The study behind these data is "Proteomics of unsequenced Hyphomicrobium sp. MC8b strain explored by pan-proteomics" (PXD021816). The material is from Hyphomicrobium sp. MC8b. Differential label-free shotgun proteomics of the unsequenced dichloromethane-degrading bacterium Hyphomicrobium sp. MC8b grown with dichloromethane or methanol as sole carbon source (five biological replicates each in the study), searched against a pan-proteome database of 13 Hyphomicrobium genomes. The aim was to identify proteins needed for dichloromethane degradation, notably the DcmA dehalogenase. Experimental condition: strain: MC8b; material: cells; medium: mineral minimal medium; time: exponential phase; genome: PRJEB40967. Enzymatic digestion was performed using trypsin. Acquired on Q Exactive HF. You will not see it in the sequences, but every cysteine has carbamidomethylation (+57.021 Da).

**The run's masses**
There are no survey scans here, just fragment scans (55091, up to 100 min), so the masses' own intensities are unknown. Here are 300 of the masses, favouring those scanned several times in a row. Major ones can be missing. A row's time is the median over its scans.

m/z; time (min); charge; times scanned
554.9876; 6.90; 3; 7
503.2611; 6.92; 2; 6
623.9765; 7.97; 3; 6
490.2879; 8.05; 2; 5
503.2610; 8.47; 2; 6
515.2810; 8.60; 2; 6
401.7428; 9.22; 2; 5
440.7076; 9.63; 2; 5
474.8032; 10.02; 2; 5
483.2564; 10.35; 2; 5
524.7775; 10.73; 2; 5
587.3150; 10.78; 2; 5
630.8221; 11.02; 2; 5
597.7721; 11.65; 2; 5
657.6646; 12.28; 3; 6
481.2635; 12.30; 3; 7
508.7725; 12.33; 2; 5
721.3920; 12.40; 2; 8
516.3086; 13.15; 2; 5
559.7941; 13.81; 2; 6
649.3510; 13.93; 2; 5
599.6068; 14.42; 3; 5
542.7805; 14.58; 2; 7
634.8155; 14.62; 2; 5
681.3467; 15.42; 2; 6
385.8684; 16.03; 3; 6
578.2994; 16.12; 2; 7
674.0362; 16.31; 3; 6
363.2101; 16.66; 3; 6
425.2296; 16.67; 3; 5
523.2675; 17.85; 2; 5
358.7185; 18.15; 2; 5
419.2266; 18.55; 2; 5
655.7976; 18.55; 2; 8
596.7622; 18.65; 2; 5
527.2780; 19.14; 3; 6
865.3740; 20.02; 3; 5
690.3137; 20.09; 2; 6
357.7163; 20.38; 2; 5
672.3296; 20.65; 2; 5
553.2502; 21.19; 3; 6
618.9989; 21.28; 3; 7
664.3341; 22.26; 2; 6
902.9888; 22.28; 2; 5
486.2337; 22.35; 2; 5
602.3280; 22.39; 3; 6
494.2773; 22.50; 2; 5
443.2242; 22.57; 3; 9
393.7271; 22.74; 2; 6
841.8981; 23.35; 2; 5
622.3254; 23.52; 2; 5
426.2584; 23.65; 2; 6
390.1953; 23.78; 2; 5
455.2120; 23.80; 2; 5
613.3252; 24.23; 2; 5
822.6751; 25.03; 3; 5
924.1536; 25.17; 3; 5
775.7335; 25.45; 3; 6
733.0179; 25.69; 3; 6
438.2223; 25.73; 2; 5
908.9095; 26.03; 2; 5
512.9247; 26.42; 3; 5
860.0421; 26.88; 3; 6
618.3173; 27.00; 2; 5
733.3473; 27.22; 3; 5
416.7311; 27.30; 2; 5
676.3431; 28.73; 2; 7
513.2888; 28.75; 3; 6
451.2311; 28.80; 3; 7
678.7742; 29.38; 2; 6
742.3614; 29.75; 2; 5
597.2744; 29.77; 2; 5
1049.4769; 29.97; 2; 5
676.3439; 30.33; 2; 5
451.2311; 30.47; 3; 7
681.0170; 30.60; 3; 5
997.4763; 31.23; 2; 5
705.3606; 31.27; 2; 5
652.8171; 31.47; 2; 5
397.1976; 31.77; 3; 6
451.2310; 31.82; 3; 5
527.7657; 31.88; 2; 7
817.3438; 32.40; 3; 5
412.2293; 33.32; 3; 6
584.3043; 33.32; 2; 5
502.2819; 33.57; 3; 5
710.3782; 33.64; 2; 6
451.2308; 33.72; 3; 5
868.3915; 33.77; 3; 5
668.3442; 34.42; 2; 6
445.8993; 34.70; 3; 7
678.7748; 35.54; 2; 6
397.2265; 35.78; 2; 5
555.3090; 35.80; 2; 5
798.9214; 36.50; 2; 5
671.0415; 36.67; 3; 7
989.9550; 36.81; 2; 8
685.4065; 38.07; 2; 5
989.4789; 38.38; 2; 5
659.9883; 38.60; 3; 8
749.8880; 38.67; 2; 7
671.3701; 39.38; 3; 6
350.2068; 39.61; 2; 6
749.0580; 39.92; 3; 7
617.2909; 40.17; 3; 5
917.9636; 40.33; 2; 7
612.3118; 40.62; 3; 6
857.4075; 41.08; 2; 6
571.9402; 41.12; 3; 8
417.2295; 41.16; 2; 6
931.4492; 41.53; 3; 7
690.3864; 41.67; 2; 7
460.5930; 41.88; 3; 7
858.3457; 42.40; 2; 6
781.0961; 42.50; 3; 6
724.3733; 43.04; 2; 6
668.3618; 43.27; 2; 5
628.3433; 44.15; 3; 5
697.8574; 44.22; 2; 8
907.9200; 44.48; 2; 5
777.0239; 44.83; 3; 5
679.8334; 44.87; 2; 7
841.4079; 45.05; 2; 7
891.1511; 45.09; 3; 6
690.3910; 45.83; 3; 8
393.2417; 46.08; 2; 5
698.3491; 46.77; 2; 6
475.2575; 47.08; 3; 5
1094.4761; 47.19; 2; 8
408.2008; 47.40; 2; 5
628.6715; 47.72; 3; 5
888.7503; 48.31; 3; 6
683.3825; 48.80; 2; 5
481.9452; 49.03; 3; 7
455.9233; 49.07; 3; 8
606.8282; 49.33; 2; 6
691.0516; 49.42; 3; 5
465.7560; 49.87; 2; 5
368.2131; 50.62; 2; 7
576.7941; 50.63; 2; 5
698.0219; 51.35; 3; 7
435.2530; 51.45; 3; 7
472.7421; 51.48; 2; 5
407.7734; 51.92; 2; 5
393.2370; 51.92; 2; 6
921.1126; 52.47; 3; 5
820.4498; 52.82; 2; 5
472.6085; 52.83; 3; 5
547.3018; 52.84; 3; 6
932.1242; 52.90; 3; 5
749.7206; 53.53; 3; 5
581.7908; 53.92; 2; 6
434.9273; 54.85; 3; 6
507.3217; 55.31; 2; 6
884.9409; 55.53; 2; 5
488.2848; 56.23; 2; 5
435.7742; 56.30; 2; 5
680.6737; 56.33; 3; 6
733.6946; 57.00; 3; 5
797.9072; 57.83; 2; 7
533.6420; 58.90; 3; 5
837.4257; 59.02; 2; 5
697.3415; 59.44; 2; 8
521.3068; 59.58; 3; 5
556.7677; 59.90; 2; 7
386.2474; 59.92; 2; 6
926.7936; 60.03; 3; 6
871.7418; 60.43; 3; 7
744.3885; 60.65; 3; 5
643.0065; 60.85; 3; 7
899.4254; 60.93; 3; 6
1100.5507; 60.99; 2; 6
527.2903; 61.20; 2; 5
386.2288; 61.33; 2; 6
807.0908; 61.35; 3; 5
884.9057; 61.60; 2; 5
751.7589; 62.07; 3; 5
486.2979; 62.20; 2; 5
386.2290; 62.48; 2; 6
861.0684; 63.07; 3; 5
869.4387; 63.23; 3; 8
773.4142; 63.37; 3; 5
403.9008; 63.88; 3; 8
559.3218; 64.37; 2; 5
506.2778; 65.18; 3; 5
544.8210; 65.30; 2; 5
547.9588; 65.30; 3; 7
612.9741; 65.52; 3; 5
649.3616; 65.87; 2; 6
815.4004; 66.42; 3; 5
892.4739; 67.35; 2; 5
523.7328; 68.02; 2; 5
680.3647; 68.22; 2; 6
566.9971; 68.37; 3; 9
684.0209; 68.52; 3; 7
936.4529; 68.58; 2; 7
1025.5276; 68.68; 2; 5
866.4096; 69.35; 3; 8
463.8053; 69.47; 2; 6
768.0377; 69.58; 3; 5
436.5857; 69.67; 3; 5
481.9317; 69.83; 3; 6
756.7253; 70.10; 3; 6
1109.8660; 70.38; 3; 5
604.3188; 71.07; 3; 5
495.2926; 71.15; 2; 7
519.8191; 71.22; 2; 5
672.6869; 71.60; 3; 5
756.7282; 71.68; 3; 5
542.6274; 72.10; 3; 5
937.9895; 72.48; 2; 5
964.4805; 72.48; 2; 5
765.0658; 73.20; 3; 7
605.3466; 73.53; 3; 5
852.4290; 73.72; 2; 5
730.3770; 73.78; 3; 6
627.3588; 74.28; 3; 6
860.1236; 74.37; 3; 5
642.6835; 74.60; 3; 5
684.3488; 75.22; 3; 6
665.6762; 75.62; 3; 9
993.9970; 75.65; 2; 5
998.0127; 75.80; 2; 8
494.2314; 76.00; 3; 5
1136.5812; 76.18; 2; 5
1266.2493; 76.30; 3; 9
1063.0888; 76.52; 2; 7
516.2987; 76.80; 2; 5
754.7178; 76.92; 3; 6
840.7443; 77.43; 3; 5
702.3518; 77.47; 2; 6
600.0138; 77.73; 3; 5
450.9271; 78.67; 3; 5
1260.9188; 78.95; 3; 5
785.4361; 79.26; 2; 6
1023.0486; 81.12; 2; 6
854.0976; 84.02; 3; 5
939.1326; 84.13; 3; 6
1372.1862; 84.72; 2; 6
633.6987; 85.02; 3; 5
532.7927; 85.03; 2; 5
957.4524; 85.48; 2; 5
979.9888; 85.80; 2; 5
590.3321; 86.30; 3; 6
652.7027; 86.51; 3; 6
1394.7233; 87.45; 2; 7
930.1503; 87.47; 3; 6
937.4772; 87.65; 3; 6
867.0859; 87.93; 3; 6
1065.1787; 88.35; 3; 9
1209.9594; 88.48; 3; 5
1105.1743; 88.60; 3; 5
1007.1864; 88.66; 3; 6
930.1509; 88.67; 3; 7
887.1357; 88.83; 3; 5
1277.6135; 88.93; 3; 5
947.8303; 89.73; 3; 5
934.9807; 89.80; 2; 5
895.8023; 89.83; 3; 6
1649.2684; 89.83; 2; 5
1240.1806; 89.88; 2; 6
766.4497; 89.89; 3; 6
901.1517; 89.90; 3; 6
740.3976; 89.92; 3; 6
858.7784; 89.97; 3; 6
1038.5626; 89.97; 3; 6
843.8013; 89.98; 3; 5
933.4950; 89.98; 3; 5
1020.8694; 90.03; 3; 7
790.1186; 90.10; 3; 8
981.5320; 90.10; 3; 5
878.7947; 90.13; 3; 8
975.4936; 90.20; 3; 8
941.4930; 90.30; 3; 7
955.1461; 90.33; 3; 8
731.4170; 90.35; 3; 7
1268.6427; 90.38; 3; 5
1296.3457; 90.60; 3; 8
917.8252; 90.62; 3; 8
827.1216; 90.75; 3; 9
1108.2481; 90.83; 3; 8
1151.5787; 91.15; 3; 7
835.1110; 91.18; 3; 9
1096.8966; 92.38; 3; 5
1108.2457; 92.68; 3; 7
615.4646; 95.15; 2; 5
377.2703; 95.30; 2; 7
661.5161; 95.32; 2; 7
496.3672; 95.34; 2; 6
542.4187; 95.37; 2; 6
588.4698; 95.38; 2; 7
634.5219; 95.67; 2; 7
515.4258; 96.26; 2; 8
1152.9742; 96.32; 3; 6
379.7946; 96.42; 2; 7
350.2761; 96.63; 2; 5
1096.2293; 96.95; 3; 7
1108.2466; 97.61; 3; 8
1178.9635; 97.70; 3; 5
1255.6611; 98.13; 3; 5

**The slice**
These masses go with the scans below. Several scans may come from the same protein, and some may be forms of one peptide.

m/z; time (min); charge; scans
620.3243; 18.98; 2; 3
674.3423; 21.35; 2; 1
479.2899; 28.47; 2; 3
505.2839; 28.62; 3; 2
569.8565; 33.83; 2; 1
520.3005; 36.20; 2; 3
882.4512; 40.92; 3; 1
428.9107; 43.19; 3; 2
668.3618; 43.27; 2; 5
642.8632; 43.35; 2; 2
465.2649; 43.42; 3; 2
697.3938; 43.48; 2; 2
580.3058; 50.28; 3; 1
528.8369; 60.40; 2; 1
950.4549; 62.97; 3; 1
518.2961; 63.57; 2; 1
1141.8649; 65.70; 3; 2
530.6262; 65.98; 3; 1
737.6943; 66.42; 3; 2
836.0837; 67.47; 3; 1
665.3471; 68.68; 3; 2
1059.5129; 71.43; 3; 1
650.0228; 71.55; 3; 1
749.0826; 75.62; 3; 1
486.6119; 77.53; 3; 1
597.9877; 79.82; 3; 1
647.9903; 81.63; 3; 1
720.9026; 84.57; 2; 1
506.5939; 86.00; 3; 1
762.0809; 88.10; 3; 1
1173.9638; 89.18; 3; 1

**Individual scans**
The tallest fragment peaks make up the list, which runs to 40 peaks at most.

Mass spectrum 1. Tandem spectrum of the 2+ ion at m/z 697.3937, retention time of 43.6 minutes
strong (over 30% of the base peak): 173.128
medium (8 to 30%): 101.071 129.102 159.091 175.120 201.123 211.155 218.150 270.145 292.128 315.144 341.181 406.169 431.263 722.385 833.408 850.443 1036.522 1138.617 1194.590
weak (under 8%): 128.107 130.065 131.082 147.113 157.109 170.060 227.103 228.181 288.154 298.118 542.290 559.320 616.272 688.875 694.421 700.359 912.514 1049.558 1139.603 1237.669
Possible identities:
- RVPELVPEEVAR | 90%
Ions assigned: y_1-H2O 157.109; y_1 175.120; a_2 228.181; p-NH3++ 688.875; b_6 694.421; y_6 700.359; y_8 912.514; b_9 1049.558; y_10 1138.617; y_11 1237.669

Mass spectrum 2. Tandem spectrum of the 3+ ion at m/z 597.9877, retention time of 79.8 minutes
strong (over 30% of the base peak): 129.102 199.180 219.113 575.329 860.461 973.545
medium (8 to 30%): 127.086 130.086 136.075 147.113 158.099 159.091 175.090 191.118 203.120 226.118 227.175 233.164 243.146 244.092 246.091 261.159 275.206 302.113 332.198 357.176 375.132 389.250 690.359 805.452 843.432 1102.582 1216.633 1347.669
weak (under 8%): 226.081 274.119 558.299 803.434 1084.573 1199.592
Possible identities:
- ILFAMNELGLDWNKK | 99%
Protein: DNA gyrase subunit A (gyrA, A0A1I7N2R8, Hyphomicrobium facile)
Ions assigned: y_1-H2O 129.102; y_1-NH3 130.086; y_1 147.113; immonium W 159.091; internal FA-CO 191.118; a_2 199.180; internal FA 219.113; internal NE-H2O 226.081; b_2 227.175; internal LF-CO 233.164; internal NK 243.146; internal NE 244.092; internal MN 246.091; internal LF 261.159; internal DW-CO 274.119; y_2 275.206; internal DW 302.113; internal LFA 332.198; internal NEL 357.176; internal MNE 375.132; y_3 389.250; y_4-NH3 558.299; y_4 575.329; b_6 690.359; y_6 803.434; y_7-NH3 843.432; y_7 860.461; y_8 973.545; b_10-H2O 1084.573; b_10 1102.582; y_10 1216.633; y_11 1347.669

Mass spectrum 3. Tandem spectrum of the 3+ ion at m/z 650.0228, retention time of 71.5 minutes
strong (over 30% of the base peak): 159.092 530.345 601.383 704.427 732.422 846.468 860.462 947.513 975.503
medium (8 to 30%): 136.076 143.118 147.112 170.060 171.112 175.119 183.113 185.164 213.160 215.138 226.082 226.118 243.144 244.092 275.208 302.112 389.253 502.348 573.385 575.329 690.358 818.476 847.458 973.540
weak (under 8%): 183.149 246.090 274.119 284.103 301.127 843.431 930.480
Compared with scan 2, the neutral mass is about 156.11 Da heavier. The peaks in common include that scan's y_1, y_2, y_3, y_4, y_7 and y_8. Shifted by that mass: that scan's b_6 to 846.468 (b_7 here).
Possible identities:
- RILFAMNELGLDWNKK | 99%
Protein: DNA gyrase subunit A (gyrA, A0A1I7N2R8, Hyphomicrobium facile)
Ions assigned: internal LG-CO 143.118; y_1 147.112; immonium W 159.092; internal LG 171.112; internal NE-H2O 226.082; internal NK 243.144; internal NE 244.092; internal MN 246.090; internal DW-CO 274.119; y_2 275.208; internal WN 301.127; internal DW 302.112; y_3 389.253; a_4 502.348; b_4 530.345; a_5 573.385; y_4 575.329; b_5 601.383; y_5 690.358; a_6 704.427; b_6 732.422; y_7-NH3 843.431; b_7 846.468; y_7 860.462; a_8 947.513; y_8 973.540; b_8 975.503

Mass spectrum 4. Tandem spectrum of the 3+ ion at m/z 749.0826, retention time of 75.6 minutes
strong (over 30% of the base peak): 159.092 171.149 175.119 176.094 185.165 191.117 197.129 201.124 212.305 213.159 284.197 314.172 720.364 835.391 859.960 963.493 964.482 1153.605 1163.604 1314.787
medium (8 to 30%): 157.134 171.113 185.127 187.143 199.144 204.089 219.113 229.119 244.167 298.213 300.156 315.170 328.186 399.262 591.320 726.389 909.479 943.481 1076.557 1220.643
Possible identities:
- VVEIVKGELQ[Deamidated]AIKDEFATPR with an M+2 precursor | 80%
- VVEIVKGELQAIKDEFATPR with an M+3 precursor | 10%
A deamidated peptide is hard to tell from a heavier isotope of the unmodified one.
Protein: a variant or close relative of DNA gyrase subunit A (gyrA, A0A1I7N2R8, Hyphomicrobium facile)
Ions assigned for the leading candidate: a_2 171.149; y_1 175.119; b_2 199.144; internal GEL 300.156; internal LQ[Deamidated]A 314.172; b_3 328.186; y_5 591.320; y_6 720.364; y_7 835.391; y_8 963.493

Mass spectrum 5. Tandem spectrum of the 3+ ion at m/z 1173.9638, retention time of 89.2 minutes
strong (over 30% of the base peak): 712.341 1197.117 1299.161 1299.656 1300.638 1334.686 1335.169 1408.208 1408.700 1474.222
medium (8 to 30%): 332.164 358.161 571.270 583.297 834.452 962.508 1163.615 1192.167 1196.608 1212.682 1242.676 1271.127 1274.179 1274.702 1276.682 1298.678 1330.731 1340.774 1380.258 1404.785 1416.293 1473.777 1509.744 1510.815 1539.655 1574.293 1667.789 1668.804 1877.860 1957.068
Possible identities: unassigned

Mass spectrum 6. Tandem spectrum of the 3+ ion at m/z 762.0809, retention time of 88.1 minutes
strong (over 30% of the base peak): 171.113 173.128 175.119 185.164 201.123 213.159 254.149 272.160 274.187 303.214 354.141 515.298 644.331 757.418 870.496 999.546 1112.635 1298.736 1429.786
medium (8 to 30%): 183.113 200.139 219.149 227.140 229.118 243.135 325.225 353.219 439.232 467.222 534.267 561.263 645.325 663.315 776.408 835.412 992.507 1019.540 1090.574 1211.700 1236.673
Possible identities:
- GLTVEQNIM[Oxidation]AVLELIEPDRK | 99%
Protein: Lipopolysaccharide export system ATP-binding protein LptB (SAMN04488557_0276, A0A1I7MUF7, Hyphomicrobium facile) (or a close relative)
Ions assigned: b_2 171.113; internal TV-CO 173.128; internal TV-H2O 183.113; internal VL-CO 185.164; internal TV 201.123; internal VL 213.159; internal VE 229.118; internal LE 243.135; b_3-H2O 254.149; b_3 272.160; y_2 303.214; b_4-H2O 353.219; y_4 515.298; y_5 644.331; y_6 757.418; y_7 870.496; y_8 999.546; y_9 1112.635; y_10 1211.700; y_12 1429.786

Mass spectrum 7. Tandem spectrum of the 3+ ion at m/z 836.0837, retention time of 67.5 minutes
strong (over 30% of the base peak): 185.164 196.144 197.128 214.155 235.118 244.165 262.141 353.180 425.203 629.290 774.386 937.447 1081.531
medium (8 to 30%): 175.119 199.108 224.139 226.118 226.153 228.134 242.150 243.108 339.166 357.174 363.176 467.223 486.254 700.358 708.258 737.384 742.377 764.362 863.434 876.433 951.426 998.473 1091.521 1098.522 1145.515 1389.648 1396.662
Possible identities: no reliable match

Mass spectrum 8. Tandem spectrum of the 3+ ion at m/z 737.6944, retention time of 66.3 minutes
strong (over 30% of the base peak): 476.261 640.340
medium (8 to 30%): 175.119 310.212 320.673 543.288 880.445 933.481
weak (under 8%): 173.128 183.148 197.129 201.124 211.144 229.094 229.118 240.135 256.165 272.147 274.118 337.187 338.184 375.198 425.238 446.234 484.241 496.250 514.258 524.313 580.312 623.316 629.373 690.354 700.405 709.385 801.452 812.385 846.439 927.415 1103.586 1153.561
Possible identities:
- VPLVDGQGNFGSIDGDPPAAER | 99%
Protein: DNA gyrase subunit A (gyrA, A0A1I7N2R8, Hyphomicrobium facile)
Ions assigned: internal SI-CO 173.128; y_1 175.119; internal PL-CO 183.148; b_2 197.129; internal SI 201.124; internal PL 211.144; internal ID 229.118; internal PAA 240.135; y_5++ 272.147; b_3 310.212; y_6++ 320.673; internal PPAA 337.187; y_3 375.198; internal PLVD 425.238; y_4 446.234; y_5 543.288; y_6-NH3 623.316; y_6 640.340; b_7 709.385; y_8 812.385; b_9 880.445; y_9 927.415; b_12-H2O 1153.561

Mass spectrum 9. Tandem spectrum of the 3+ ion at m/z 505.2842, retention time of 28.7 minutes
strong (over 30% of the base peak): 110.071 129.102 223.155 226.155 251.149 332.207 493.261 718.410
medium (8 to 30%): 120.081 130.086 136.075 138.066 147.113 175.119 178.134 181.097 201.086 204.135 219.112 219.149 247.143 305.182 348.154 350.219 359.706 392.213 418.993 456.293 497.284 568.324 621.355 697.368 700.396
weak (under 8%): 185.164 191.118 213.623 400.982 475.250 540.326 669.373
Possible identities:
- HIVFAEVPKTSTGK | 99%
Protein: 3-methylmercaptopropionyl-CoA ligase (SAMN04488557_2622, A0A1I7NLV0, Hyphomicrobium facile)
Ions assigned: immonium H 110.071; immonium F 120.081; y_1-H2O 129.102; y_1-NH3 130.086; y_1 147.113; internal FA-CO 191.118; internal AE 201.086; y_2 204.135; internal FA 219.112; internal VF-CO 219.149; a_2 223.155; internal PK 226.155; internal VF 247.143; b_2 251.149; y_3 305.182; b_3-H2O 332.207; internal FAE 348.154; b_3 350.219; y_7++ 359.706; y_4 392.213; y_5-H2O 475.250; y_5 493.261; b_4 497.284; a_5 540.326; b_5 568.324; y_6 621.355; a_6 669.373; b_6 697.368; y_7-H2O 700.396; y_7 718.410

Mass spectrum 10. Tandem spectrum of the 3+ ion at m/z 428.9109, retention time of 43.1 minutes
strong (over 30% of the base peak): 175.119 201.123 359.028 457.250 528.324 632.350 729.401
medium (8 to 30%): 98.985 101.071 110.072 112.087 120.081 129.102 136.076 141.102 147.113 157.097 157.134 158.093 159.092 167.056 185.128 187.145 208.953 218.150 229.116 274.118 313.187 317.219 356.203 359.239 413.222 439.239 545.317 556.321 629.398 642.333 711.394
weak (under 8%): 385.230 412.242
Possible identities:
- RAGATVPSWLAR | 99%
Ions assigned: immonium R-NH3 112.087; y_1-NH3 158.093; immonium W 159.092; y_1 175.119; b_4 356.203; y_3 359.239; b_5-H2O 439.239; b_5 457.250; a_6 528.324; y_4 545.317; b_6 556.321; y_5 632.350; y_6-H2O 711.394; y_6 729.401

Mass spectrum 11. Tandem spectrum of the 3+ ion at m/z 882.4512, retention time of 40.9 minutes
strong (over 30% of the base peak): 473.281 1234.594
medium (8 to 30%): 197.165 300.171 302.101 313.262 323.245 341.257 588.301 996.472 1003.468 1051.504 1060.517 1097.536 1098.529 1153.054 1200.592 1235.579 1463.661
Possible identities:
- KVIWIDEGLKNDHTDGHVDNIAR | 90%
Ions assigned: internal IW 300.171; a_3 313.262; b_3-H2O 323.245; b_3 341.257; y_4 473.281; y_5 588.301; y_9 996.472; y_18++ 1003.468; y_19-NH3++ 1051.504; y_10 1097.536; y_20++ 1153.054; b_21++ 1200.592; y_11 1234.594; y_13 1463.661

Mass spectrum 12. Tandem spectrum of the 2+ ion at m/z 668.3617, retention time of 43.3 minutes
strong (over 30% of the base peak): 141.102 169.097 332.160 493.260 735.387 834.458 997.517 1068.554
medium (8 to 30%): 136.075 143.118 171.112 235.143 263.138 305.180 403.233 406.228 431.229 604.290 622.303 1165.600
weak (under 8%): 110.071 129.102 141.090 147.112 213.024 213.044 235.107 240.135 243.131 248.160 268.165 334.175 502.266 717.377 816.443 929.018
Possible identities: unassigned

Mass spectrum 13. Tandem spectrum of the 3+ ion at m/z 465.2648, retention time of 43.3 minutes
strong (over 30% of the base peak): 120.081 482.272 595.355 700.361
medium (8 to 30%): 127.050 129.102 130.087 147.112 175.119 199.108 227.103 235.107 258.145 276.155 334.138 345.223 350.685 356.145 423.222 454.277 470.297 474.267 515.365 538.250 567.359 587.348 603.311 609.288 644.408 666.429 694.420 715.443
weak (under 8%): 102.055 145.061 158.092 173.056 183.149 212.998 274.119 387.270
The same neutral mass as scan 1, in a different charge state and at about the same time. Shared peaks include that scan's b_6, y_1 and y_6.
Possible identities:
- RVPELVPEEVAR | 99%
Ions assigned: immonium E 102.055; b_2-NH3++ 120.081; y_1-NH3 158.092; y_1 175.119; internal PE-CO 199.108; internal PE 227.103; y_3 345.223; y_6++ 350.685; internal PEE 356.145; a_4 454.277; y_4 474.267; b_4 482.272; a_5 567.359; b_5 595.355; y_5 603.311; a_6 666.429; b_6 694.420; y_6 700.361

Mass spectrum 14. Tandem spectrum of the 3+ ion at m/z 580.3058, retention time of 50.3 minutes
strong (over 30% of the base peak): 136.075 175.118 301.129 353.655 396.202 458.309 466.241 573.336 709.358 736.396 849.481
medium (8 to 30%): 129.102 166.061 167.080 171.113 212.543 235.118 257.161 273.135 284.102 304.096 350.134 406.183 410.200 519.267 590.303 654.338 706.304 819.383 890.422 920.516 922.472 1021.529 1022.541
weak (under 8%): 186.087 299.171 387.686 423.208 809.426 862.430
Possible identities:
- YHPHGNLAIYDALVR | 99%
Protein: DNA gyrase subunit A (gyrA, A0A1I7N2R8, Hyphomicrobium facile)
Ions assigned: immonium Y 136.075; y_1 175.118; internal HP 235.118; y_2-NH3 257.161; a_2 273.135; b_2 301.129; internal YDA 350.134; b_6++ 353.655; internal PHGN 406.183; b_7++ 410.200; y_4 458.309; internal PHGNL 519.267; y_5 573.336; internal PHGNLA 590.303; b_6 706.304; y_6 736.396; b_7 819.383; y_7 849.481; a_8 862.430; b_8 890.422; y_8 920.516
Another precursor seems to contribute: LGQMGDIVNVKDGYAR (3+), giving b_2 171.113; b_3 299.171; y_4 466.241; y_6 709.358; y_8 922.472

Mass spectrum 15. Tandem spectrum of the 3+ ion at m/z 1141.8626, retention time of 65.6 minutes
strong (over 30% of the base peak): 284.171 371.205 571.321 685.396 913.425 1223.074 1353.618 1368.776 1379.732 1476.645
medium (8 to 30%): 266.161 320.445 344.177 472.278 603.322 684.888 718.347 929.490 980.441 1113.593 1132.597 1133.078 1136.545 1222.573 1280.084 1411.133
Possible identities:
- KTEIMDFEGDVDDEDLIQ[Deamidated]REDCVVTVSHK | 70%
- another sequence or form | 30%
Protein: DNA gyrase subunit A (gyrA, A0A1I7N2R8, Hyphomicrobium facile), if the peptide is right
Ions assigned: y_2-H2O 266.161; y_2 284.171; y_3 371.205; b_4 472.278; y_5 571.321; b_5 603.322; b_6 718.347; y_8 929.490; y_22++ 1280.084; y_23++ 1353.618; y_24++ 1411.133; y_25++ 1476.645

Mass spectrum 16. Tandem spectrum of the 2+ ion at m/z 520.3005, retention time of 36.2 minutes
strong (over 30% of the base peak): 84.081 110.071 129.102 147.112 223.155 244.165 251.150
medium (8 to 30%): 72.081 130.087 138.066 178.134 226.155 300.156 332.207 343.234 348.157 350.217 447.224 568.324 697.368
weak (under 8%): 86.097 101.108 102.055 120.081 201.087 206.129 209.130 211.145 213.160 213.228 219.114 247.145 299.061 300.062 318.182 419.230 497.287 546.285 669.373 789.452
Compared with scan 9, the neutral mass is about 474.24 Da lighter. Recurring here: scan 9's b_2, b_3, b_4, b_5, b_6 and y_1. Shifted by that mass: that scan's y_7 to 244.165 (y_2 here).
Possible identities:
- HIVFAEVPK | 99%
Protein: 3-methylmercaptopropionyl-CoA ligase (SAMN04488557_2622, A0A1I7NLV0, Hyphomicrobium facile)
Ions assigned: immonium V 72.081; immonium K-NH3 84.081; immonium L/I 86.097; immonium K 101.108; immonium E 102.055; immonium H 110.071; immonium F 120.081; y_1-H2O 129.102; y_1-NH3 130.087; y_1 147.112; internal AE 201.087; internal IV 213.160; internal FA 219.114; a_2 223.155; y_2-H2O 226.155; y_2 244.165; internal VF 247.145; b_2 251.150; internal AEV 300.156; internal VFA 318.182; b_3-H2O 332.207; y_3 343.234; internal FAE 348.157; b_3 350.217; internal VFAE 447.224; b_4 497.287; b_5 568.324; a_6 669.373; b_6 697.368; y_7 789.452

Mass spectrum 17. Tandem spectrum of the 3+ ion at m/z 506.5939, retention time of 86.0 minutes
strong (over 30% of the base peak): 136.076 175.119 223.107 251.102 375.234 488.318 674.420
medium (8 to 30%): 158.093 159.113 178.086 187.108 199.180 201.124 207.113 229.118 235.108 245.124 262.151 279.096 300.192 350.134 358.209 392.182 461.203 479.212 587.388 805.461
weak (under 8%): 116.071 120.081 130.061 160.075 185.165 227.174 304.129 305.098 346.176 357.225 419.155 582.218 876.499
Possible identities:
- SYLDYAMSVIISR | 99%
Protein: DNA gyrase subunit A (gyrA, A0A1I7N2R8, Hyphomicrobium facile)
Ions assigned: immonium Y 136.076; y_1-NH3 158.093; internal SV-CO 159.113; y_1 175.119; internal SV 187.108; internal II-CO 199.180; internal IS 201.124; internal YA-CO 207.113; a_2 223.107; internal II 227.174; internal LD 229.118; internal YA 235.108; y_2-NH3 245.124; b_2 251.102; y_2 262.151; internal DY 279.096; internal SVI 300.192; b_3-H2O 346.176; internal DYA 350.134; y_3-H2O 357.225; y_3-NH3 358.209; y_3 375.234; internal YLD 392.182; b_4-H2O 461.203; b_4 479.212; y_4 488.318; y_5 587.388; y_6 674.420; y_7 805.461; y_8 876.499

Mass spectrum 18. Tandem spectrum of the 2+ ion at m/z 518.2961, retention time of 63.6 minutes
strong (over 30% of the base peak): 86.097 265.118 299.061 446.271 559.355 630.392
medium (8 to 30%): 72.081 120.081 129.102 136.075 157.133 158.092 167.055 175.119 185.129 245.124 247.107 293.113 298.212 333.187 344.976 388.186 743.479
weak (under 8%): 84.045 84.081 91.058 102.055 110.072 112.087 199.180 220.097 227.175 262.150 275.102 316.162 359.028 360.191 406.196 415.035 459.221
Possible identities:
- EYLAILASR | 99%
Protein: a variant or close relative of DNA gyrase subunit A (gyrA, A0A1I7N2R8, Hyphomicrobium facile)
Ions assigned: immonium E-H2O 84.045; immonium L/I 86.097; a_1 102.055; immonium R-NH3 112.087; immonium Y 136.075; internal LA-CO 157.133; y_1-NH3 158.092; y_1 175.119; internal LA 185.129; internal IL-CO 199.180; internal IL 227.175; y_2-NH3 245.124; y_2 262.150; a_2 265.118; b_2-H2O 275.102; b_2 293.113; internal LAI 298.212; y_3-NH3 316.162; y_3 333.187; b_3-H2O 388.186; b_3 406.196; y_4 446.271; b_4-H2O 459.221; y_5 559.355; y_6 630.392; y_7 743.479

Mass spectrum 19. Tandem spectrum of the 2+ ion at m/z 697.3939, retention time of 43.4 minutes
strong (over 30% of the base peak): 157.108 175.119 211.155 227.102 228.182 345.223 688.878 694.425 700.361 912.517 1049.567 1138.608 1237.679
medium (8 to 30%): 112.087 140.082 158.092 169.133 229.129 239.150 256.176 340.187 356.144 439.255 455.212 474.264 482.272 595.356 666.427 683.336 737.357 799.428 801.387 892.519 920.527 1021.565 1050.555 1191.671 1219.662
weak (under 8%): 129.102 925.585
Same precursor as scan 1 and at about the same time. Recurring here: scan 1's b_6, b_9, y_1, y_6, y_8, y_10 and y_11.
Possible identities:
- RVPELVPEEVAR | 99%
Ions assigned: immonium R-NH3 112.087; y_1-H2O 157.108; y_1-NH3 158.092; y_1 175.119; internal PE 227.102; a_2 228.182; y_2-NH3 229.129; b_2-NH3 239.150; b_2 256.176; internal PEL 340.187; y_3 345.223; internal PEE 356.144; internal VPEL 439.255; internal VPEE 455.212; y_4 474.264; b_4 482.272; b_5 595.356; a_6 666.427; y_6-NH3 683.336; p-NH3++ 688.878; b_6 694.425; y_6 700.361; y_7 799.428; a_8 892.519; y_8 912.517; b_8 920.527; a_9 1021.565; b_9 1049.567; y_10 1138.608; a_11 1191.671; b_11 1219.662; y_11 1237.679

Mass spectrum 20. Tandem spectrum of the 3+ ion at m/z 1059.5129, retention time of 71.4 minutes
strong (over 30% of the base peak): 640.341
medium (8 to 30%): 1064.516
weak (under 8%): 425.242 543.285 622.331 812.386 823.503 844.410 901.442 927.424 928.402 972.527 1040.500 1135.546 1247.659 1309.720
Possible identities:
- LAQDFSM[Oxidation]RVPLVDGQGNFGSIDGDPPAAER with an M+1 precursor | 55%
- another sequence or form | 45%
Protein: a variant or close relative of DNA gyrase subunit A (gyrA, A0A1I7N2R8, Hyphomicrobium facile), if the peptide is right
Ions assigned: y_5 543.285; y_6-H2O 622.331; y_6 640.341; y_8 812.386; y_9 927.424; y_10 1040.500; b_9 1064.516; b_12-CH4SO 1309.720

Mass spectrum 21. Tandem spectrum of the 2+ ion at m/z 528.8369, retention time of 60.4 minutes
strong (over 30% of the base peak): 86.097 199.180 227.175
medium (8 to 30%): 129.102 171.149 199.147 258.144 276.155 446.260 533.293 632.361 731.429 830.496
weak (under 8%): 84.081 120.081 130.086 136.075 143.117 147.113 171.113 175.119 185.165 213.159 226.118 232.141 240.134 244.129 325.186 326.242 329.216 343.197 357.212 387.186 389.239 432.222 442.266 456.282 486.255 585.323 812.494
Possible identities:
- LIVVVSGLEK | 99%
Protein: serine-type D-Ala-D-Ala carboxypeptidase (SAMN04488557_3971, A0A1I7NWI3, Hyphomicrobium facile)
Ions assigned: immonium K-NH3 84.081; immonium L/I 86.097; y_1-H2O 129.102; y_1-NH3 130.086; internal GL-CO 143.117; y_1 147.113; internal GL 171.113; internal IV-CO 185.165; a_2 199.180; internal IV 213.159; internal VSG-H2O 226.118; b_2 227.175; internal VSG 244.129; y_2-H2O 258.144; y_2 276.155; b_3 326.242; internal VVSG 343.197; y_7-H2O++ 357.212; internal SGLE 387.186; y_3 389.239; y_4 446.260; y_5 533.293; y_6 632.361; y_7 731.429; y_8-H2O 812.494; y_8 830.496

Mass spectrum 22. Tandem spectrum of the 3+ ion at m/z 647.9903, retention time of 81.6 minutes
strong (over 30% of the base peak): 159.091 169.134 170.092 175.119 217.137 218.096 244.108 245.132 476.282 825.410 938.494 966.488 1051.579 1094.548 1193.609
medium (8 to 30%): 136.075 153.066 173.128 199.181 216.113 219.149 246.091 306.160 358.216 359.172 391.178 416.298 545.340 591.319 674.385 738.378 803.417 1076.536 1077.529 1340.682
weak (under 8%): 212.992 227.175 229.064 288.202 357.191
Possible identities:
- NMIGWFVQYEEEKLR | 99%
Ions assigned: immonium Y 136.075; immonium W 159.091; y_1 175.119; a_2 218.096; b_2-NH3 229.064; b_2 246.091; y_2 288.202; internal IGW 357.191; b_3 359.172; internal GWF 391.178; y_3 416.298; y_4 545.340; y_5 674.385; y_6 803.417; y_7 966.488; y_8-H2O 1076.536; y_8-NH3 1077.529; y_8 1094.548; y_9 1193.609; y_10 1340.682
Another precursor seems to contribute: LMLLSFDSTLR (2+), giving b_2 245.132; b_3 358.216; y_4 476.282; y_6 738.378; y_7 825.410; y_8 938.494; y_9 1051.579

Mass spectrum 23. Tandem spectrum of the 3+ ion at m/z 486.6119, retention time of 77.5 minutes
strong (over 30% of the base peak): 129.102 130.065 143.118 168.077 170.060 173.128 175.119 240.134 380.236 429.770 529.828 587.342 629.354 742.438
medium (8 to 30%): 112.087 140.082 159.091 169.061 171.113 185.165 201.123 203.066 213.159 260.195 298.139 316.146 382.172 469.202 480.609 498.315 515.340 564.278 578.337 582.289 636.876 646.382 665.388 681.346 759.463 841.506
Possible identities:
- QGVDSLVLMALRR | 99%
Protein: serine-type D-Ala-D-Ala carboxypeptidase (SAMN04488557_3971, A0A1I7NWI3, Hyphomicrobium facile)
Ions assigned: immonium R-NH3 112.087; b_2-H2O 168.077; b_2-NH3 169.061; internal SL-CO 173.128; y_1 175.119; internal LV-CO 185.165; internal SL 201.123; internal DS 203.066; internal LV 213.159; y_6++ 380.236; b_4-H2O 382.172; y_7++ 429.770; b_5-H2O 469.202; p-H2O+++ 480.609; y_4-NH3 498.315; y_4 515.340; y_9++ 529.828; y_10-H2O++ 578.337; b_6-H2O 582.289; y_10++ 587.342; y_5-NH3 629.354; y_11++ 636.876; y_5 646.382; y_12++ 665.388; y_6-NH3 742.438; y_6 759.463; y_7-NH3 841.506

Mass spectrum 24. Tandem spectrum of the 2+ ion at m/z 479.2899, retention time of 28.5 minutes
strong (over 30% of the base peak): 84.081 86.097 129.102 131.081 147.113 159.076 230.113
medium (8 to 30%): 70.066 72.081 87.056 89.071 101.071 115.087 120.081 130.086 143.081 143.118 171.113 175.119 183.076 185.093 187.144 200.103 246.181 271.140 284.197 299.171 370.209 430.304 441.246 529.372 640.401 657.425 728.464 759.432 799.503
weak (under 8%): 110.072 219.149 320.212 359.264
Possible identities:
- KGDQVAVLK | 90%
Protein: serine-type D-Ala-D-Ala carboxypeptidase (SAMN04488557_3971, A0A1I7NWI3, Hyphomicrobium facile)
Ions assigned: immonium V 72.081; immonium K-NH3 84.081; immonium L/I 86.097; immonium Q 101.071; y_1-H2O 129.102; y_1-NH3 130.086; y_1 147.113; internal AVL 284.197; internal QVA 299.171; y_3 359.264; y_4 430.304; y_5 529.372; y_6-NH3 640.401; y_6 657.425

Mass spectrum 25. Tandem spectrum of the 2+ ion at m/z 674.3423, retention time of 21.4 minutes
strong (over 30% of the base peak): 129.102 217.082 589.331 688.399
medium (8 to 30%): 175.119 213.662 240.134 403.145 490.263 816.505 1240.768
Possible identities:
- TDADEKVVSVER | 99%
Protein: DNA gyrase subunit A (gyrA, A0A1I7N2R8, Hyphomicrobium facile)
Ions assigned: y_1 175.119; b_2 217.082; b_4 403.145; y_4 490.263; y_5 589.331; y_6 688.399

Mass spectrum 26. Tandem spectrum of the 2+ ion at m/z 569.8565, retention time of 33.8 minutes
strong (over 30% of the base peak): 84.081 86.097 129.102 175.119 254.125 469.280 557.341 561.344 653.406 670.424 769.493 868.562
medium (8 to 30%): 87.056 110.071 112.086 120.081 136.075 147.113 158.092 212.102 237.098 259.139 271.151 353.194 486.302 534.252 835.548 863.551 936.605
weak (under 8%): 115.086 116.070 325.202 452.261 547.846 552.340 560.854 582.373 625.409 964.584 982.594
Possible identities:
- NRVVLAPLTR | 99%
Protein: NADH:flavin oxidoreductase/NADH oxidase (HYPDE_36258, N0B7B5, Hyphomicrobium denitrificans)
Ions assigned: immonium L/I 86.097; a_1 87.056; immonium R-NH3 112.086; y_1-NH3 158.092; y_1 175.119; b_2-NH3 254.125; y_2-NH3 259.139; b_2 271.151; b_3-NH3 353.194; b_4-NH3 452.261; y_4 486.302; y_5 557.341; p-H2O++ 560.854; p-NH3++ 561.344; b_5 582.373; a_6 625.409; b_6 653.406; y_6 670.424; y_7 769.493; a_8 835.548; b_8 863.551; y_8 868.562; a_9 936.605; b_9 964.584

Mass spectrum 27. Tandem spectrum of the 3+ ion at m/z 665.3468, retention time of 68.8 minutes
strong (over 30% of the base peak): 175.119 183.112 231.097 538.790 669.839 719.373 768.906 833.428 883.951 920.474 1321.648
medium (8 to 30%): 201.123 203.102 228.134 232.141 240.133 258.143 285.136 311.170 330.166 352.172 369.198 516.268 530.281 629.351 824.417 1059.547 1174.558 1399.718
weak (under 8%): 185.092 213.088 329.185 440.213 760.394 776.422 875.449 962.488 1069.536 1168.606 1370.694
Possible identities: unassigned

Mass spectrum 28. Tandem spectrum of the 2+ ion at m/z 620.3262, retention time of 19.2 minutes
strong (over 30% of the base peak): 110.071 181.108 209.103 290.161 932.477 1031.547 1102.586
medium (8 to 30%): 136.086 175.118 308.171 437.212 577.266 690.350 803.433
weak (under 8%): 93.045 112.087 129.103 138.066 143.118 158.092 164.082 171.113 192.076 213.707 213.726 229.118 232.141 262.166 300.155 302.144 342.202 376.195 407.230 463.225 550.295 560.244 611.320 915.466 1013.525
Possible identities:
- HAVEIINSGSGR | 99%
Protein: Phosphatidylethanolamine N-methyltransferase (HYPDE_36058, N0B774, Hyphomicrobium denitrificans)
Ions assigned: immonium H 110.071; immonium R-NH3 112.087; internal AV-CO 143.118; y_1-NH3 158.092; internal AV 171.113; y_1 175.118; a_2 181.108; b_2 209.103; internal VE 229.118; y_2 232.141; b_3-H2O 290.161; internal AVE 300.155; y_3-NH3 302.144; b_3 308.171; internal VEI 342.202; y_4 376.195; b_4 437.212; y_5 463.225; b_5 550.295; y_6-NH3 560.244; y_6 577.266; p-H2O++ 611.320; y_7 690.350; y_8 803.433; y_9 932.477; y_10-H2O 1013.525; y_10 1031.547; y_11 1102.586

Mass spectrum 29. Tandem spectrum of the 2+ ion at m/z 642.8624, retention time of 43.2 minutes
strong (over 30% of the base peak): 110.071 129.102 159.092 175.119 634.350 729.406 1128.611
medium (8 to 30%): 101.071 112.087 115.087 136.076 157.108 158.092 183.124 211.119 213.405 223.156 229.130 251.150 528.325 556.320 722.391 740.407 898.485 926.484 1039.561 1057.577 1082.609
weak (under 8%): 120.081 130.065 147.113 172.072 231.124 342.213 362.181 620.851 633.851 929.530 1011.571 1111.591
Same neutral mass as scan 10, at another charge and at about the same time. The peaks in common include that scan's b_6, y_1 and y_6.
Possible identities:
- RAGATVPSWLAR | 99%
Ions assigned: immonium R-NH3 112.087; y_1-H2O 157.108; y_1-NH3 158.092; immonium W 159.092; y_1 175.119; b_2-NH3 211.119; y_2-NH3 229.130; y_3-NH3 342.213; a_6 528.325; b_6 556.320; p-H2O++ 633.851; p-NH3++ 634.350; b_8-H2O 722.391; y_6 729.406; b_8 740.407; a_9 898.485; b_9 926.484; y_8 929.530; a_10 1011.571; b_10 1039.561; y_10 1057.577; y_11-NH3 1111.591; y_11 1128.611

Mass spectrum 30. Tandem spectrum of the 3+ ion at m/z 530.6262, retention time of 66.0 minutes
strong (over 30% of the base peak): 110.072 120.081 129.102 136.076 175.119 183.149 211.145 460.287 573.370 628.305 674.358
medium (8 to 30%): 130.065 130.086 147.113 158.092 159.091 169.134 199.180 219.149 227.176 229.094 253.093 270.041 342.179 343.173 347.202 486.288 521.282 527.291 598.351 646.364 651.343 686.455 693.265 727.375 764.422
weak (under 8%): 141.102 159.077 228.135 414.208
Possible identities:
- RDAVADVVLNNLYK | 99%
Protein: DNA gyrase subunit A (gyrA, A0A1I7N2R8, Hyphomicrobium facile)
Ions assigned: y_1-H2O 129.102; y_1-NH3 130.086; immonium Y 136.076; y_1 147.113; internal LNN 342.179; b_3 343.173; b_10++ 527.291; b_6 628.305; y_5 651.343; b_7 727.375; y_6 764.422

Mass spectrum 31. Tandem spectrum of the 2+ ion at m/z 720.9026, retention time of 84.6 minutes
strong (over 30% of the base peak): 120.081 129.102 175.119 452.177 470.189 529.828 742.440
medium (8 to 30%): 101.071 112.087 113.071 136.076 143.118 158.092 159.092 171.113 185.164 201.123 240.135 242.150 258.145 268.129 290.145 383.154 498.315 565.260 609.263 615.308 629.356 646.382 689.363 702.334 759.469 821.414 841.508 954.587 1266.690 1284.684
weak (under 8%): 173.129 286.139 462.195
Against scan 23, this peptide measures about 17.02 Da lighter. Recurring here: that scan's y_1, y_5, y_6 and y_9++.
Possible identities:
- [Gln->pyro-Glu]-QGVDSLVLMALRR | 99%
Protein: serine-type D-Ala-D-Ala carboxypeptidase (SAMN04488557_3971, A0A1I7NWI3, Hyphomicrobium facile)
Ions assigned: immonium Q 101.071; immonium R-NH3 112.087; y_1-NH3 158.092; internal SL-CO 173.129; y_1 175.119; internal SL 201.123; a_3 240.135; b_3 268.129; b_4 383.154; b_5-H2O 452.177; b_5 470.189; y_4-NH3 498.315; y_9++ 529.828; b_6-H2O 565.260; y_5-NH3 629.356; y_5 646.382; y_6-NH3 742.440; y_6 759.469; y_7-NH3 841.508; y_8-NH3 954.587; b_12 1266.690

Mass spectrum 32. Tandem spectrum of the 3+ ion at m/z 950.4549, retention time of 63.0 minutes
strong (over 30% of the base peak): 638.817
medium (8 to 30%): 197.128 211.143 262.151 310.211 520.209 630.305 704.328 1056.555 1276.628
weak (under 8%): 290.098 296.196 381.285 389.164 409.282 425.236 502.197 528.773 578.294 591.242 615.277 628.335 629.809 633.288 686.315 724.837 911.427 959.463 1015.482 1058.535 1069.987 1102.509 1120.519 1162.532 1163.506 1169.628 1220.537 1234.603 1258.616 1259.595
Possible identities:
- VPLVDGQGNFGSIDGDPPAAERYTESR with an M+2 precursor | 65%
- VPLVDGQ[Deamidated]GNFGSIDGDPPAAERYTESR with an M+1 precursor | 20%
- another sequence or form | 15%
A deamidated peptide is hard to tell from a heavier isotope of the unmodified one.
Protein: DNA gyrase subunit A (gyrA, A0A1I7N2R8, Hyphomicrobium facile)
Ions assigned for the leading candidate: b_2 197.128; internal PL 211.143; y_2 262.151; b_3 310.211; a_4 381.285; b_4 409.282; internal PLVD 425.236; y_11-H2O++ 629.809; y_11-NH3++ 630.305; y_11++ 638.817; y_13++ 724.837; y_20++ 1069.987; y_22++ 1162.532; y_11-H2O 1258.616; y_11-NH3 1259.595; y_11 1276.628

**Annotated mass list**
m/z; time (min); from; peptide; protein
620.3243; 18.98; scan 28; HAVEIINSGSGR; Phosphatidylethanolamine N-methyltransferase (N0B774)
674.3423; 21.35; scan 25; TDADEKVVSVER; gyrA
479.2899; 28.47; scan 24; KGDQVAVLK; serine-type D-Ala-D-Ala carboxypeptidase (A0A1I7NWI3)
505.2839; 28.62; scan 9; HIVFAEVPKTSTGK; 3-methylmercaptopropionyl-CoA ligase (A0A1I7NLV0)
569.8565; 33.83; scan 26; NRVVLAPLTR; NADH:flavin oxidoreductase/NADH oxidase (N0B7B5)
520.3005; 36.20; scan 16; HIVFAEVPK; 3-methylmercaptopropionyl-CoA ligase (A0A1I7NLV0)
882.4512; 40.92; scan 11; KVIWIDEGLKNDHTDGHVDNIAR; -
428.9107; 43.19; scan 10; RAGATVPSWLAR; -
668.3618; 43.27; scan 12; unassigned; -
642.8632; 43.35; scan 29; RAGATVPSWLAR; -
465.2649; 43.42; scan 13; RVPELVPEEVAR; -
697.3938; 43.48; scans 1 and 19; RVPELVPEEVAR; -
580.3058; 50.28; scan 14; YHPHGNLAIYDALVR; gyrA
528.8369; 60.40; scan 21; LIVVVSGLEK; serine-type D-Ala-D-Ala carboxypeptidase (A0A1I7NWI3)
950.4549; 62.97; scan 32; VPLVDGQGNFGSIDGDPPAAERYTESR with an M+2 precursor (uncertain); gyrA
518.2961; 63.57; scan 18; EYLAILASR; a variant or close relative of gyrA
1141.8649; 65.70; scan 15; KTEIMDFEGDVDDEDLIQ[Deamidated]REDCVVTVSHK (uncertain); gyrA, if the peptide is right
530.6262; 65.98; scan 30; RDAVADVVLNNLYK; gyrA
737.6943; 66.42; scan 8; VPLVDGQGNFGSIDGDPPAAER; gyrA
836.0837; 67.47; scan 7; unassigned; -
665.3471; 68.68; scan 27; unassigned; -
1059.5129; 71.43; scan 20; LAQDFSM[Oxidation]RVPLVDGQGNFGSIDGDPPAAER with an M+1 precursor (uncertain); a variant or close relative of gyrA, if the peptide is right
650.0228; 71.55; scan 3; RILFAMNELGLDWNKK; gyrA
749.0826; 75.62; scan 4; VVEIVKGELQ[Deamidated]AIKDEFATPR with an M+2 precursor (uncertain); a variant or close relative of gyrA
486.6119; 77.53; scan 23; QGVDSLVLMALRR; serine-type D-Ala-D-Ala carboxypeptidase (A0A1I7NWI3)
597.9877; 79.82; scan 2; ILFAMNELGLDWNKK; gyrA
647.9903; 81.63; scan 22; NMIGWFVQYEEEKLR; -
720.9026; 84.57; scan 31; [Gln->pyro-Glu]-QGVDSLVLMALRR; serine-type D-Ala-D-Ala carboxypeptidase (A0A1I7NWI3)
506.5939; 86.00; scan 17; SYLDYAMSVIISR; gyrA
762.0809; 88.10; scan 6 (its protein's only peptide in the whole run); GLTVEQNIM[Oxidation]AVLELIEPDRK; Lipopolysaccharide export system ATP-binding protein LptB (A0A1I7MUF7) (or a close relative) (rests on one peptide)
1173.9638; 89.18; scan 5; unassigned; -

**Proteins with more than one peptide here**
- Scans 2, 3, 4, 8, 14, 17, 18, 25, 30 and 32: 10 peptides of DNA gyrase subunit A (gyrA, A0A1I7N2R8, Hyphomicrobium facile) or of its close relatives. Scans 15 and 20 may belong here too.
- Scans 9 and 16: 2 peptides of 3-methylmercaptopropionyl-CoA ligase (SAMN04488557_2622, A0A1I7NLV0, Hyphomicrobium facile). These scans cover residues 515-528 of its 541 residues.
- Scans 21, 23, 24 and 31: 3 peptides of serine-type D-Ala-D-Ala carboxypeptidase (SAMN04488557_3971, A0A1I7NWI3, Hyphomicrobium facile). These scans cover residues 254-263, 344-352 and 379-391 of its 394 residues.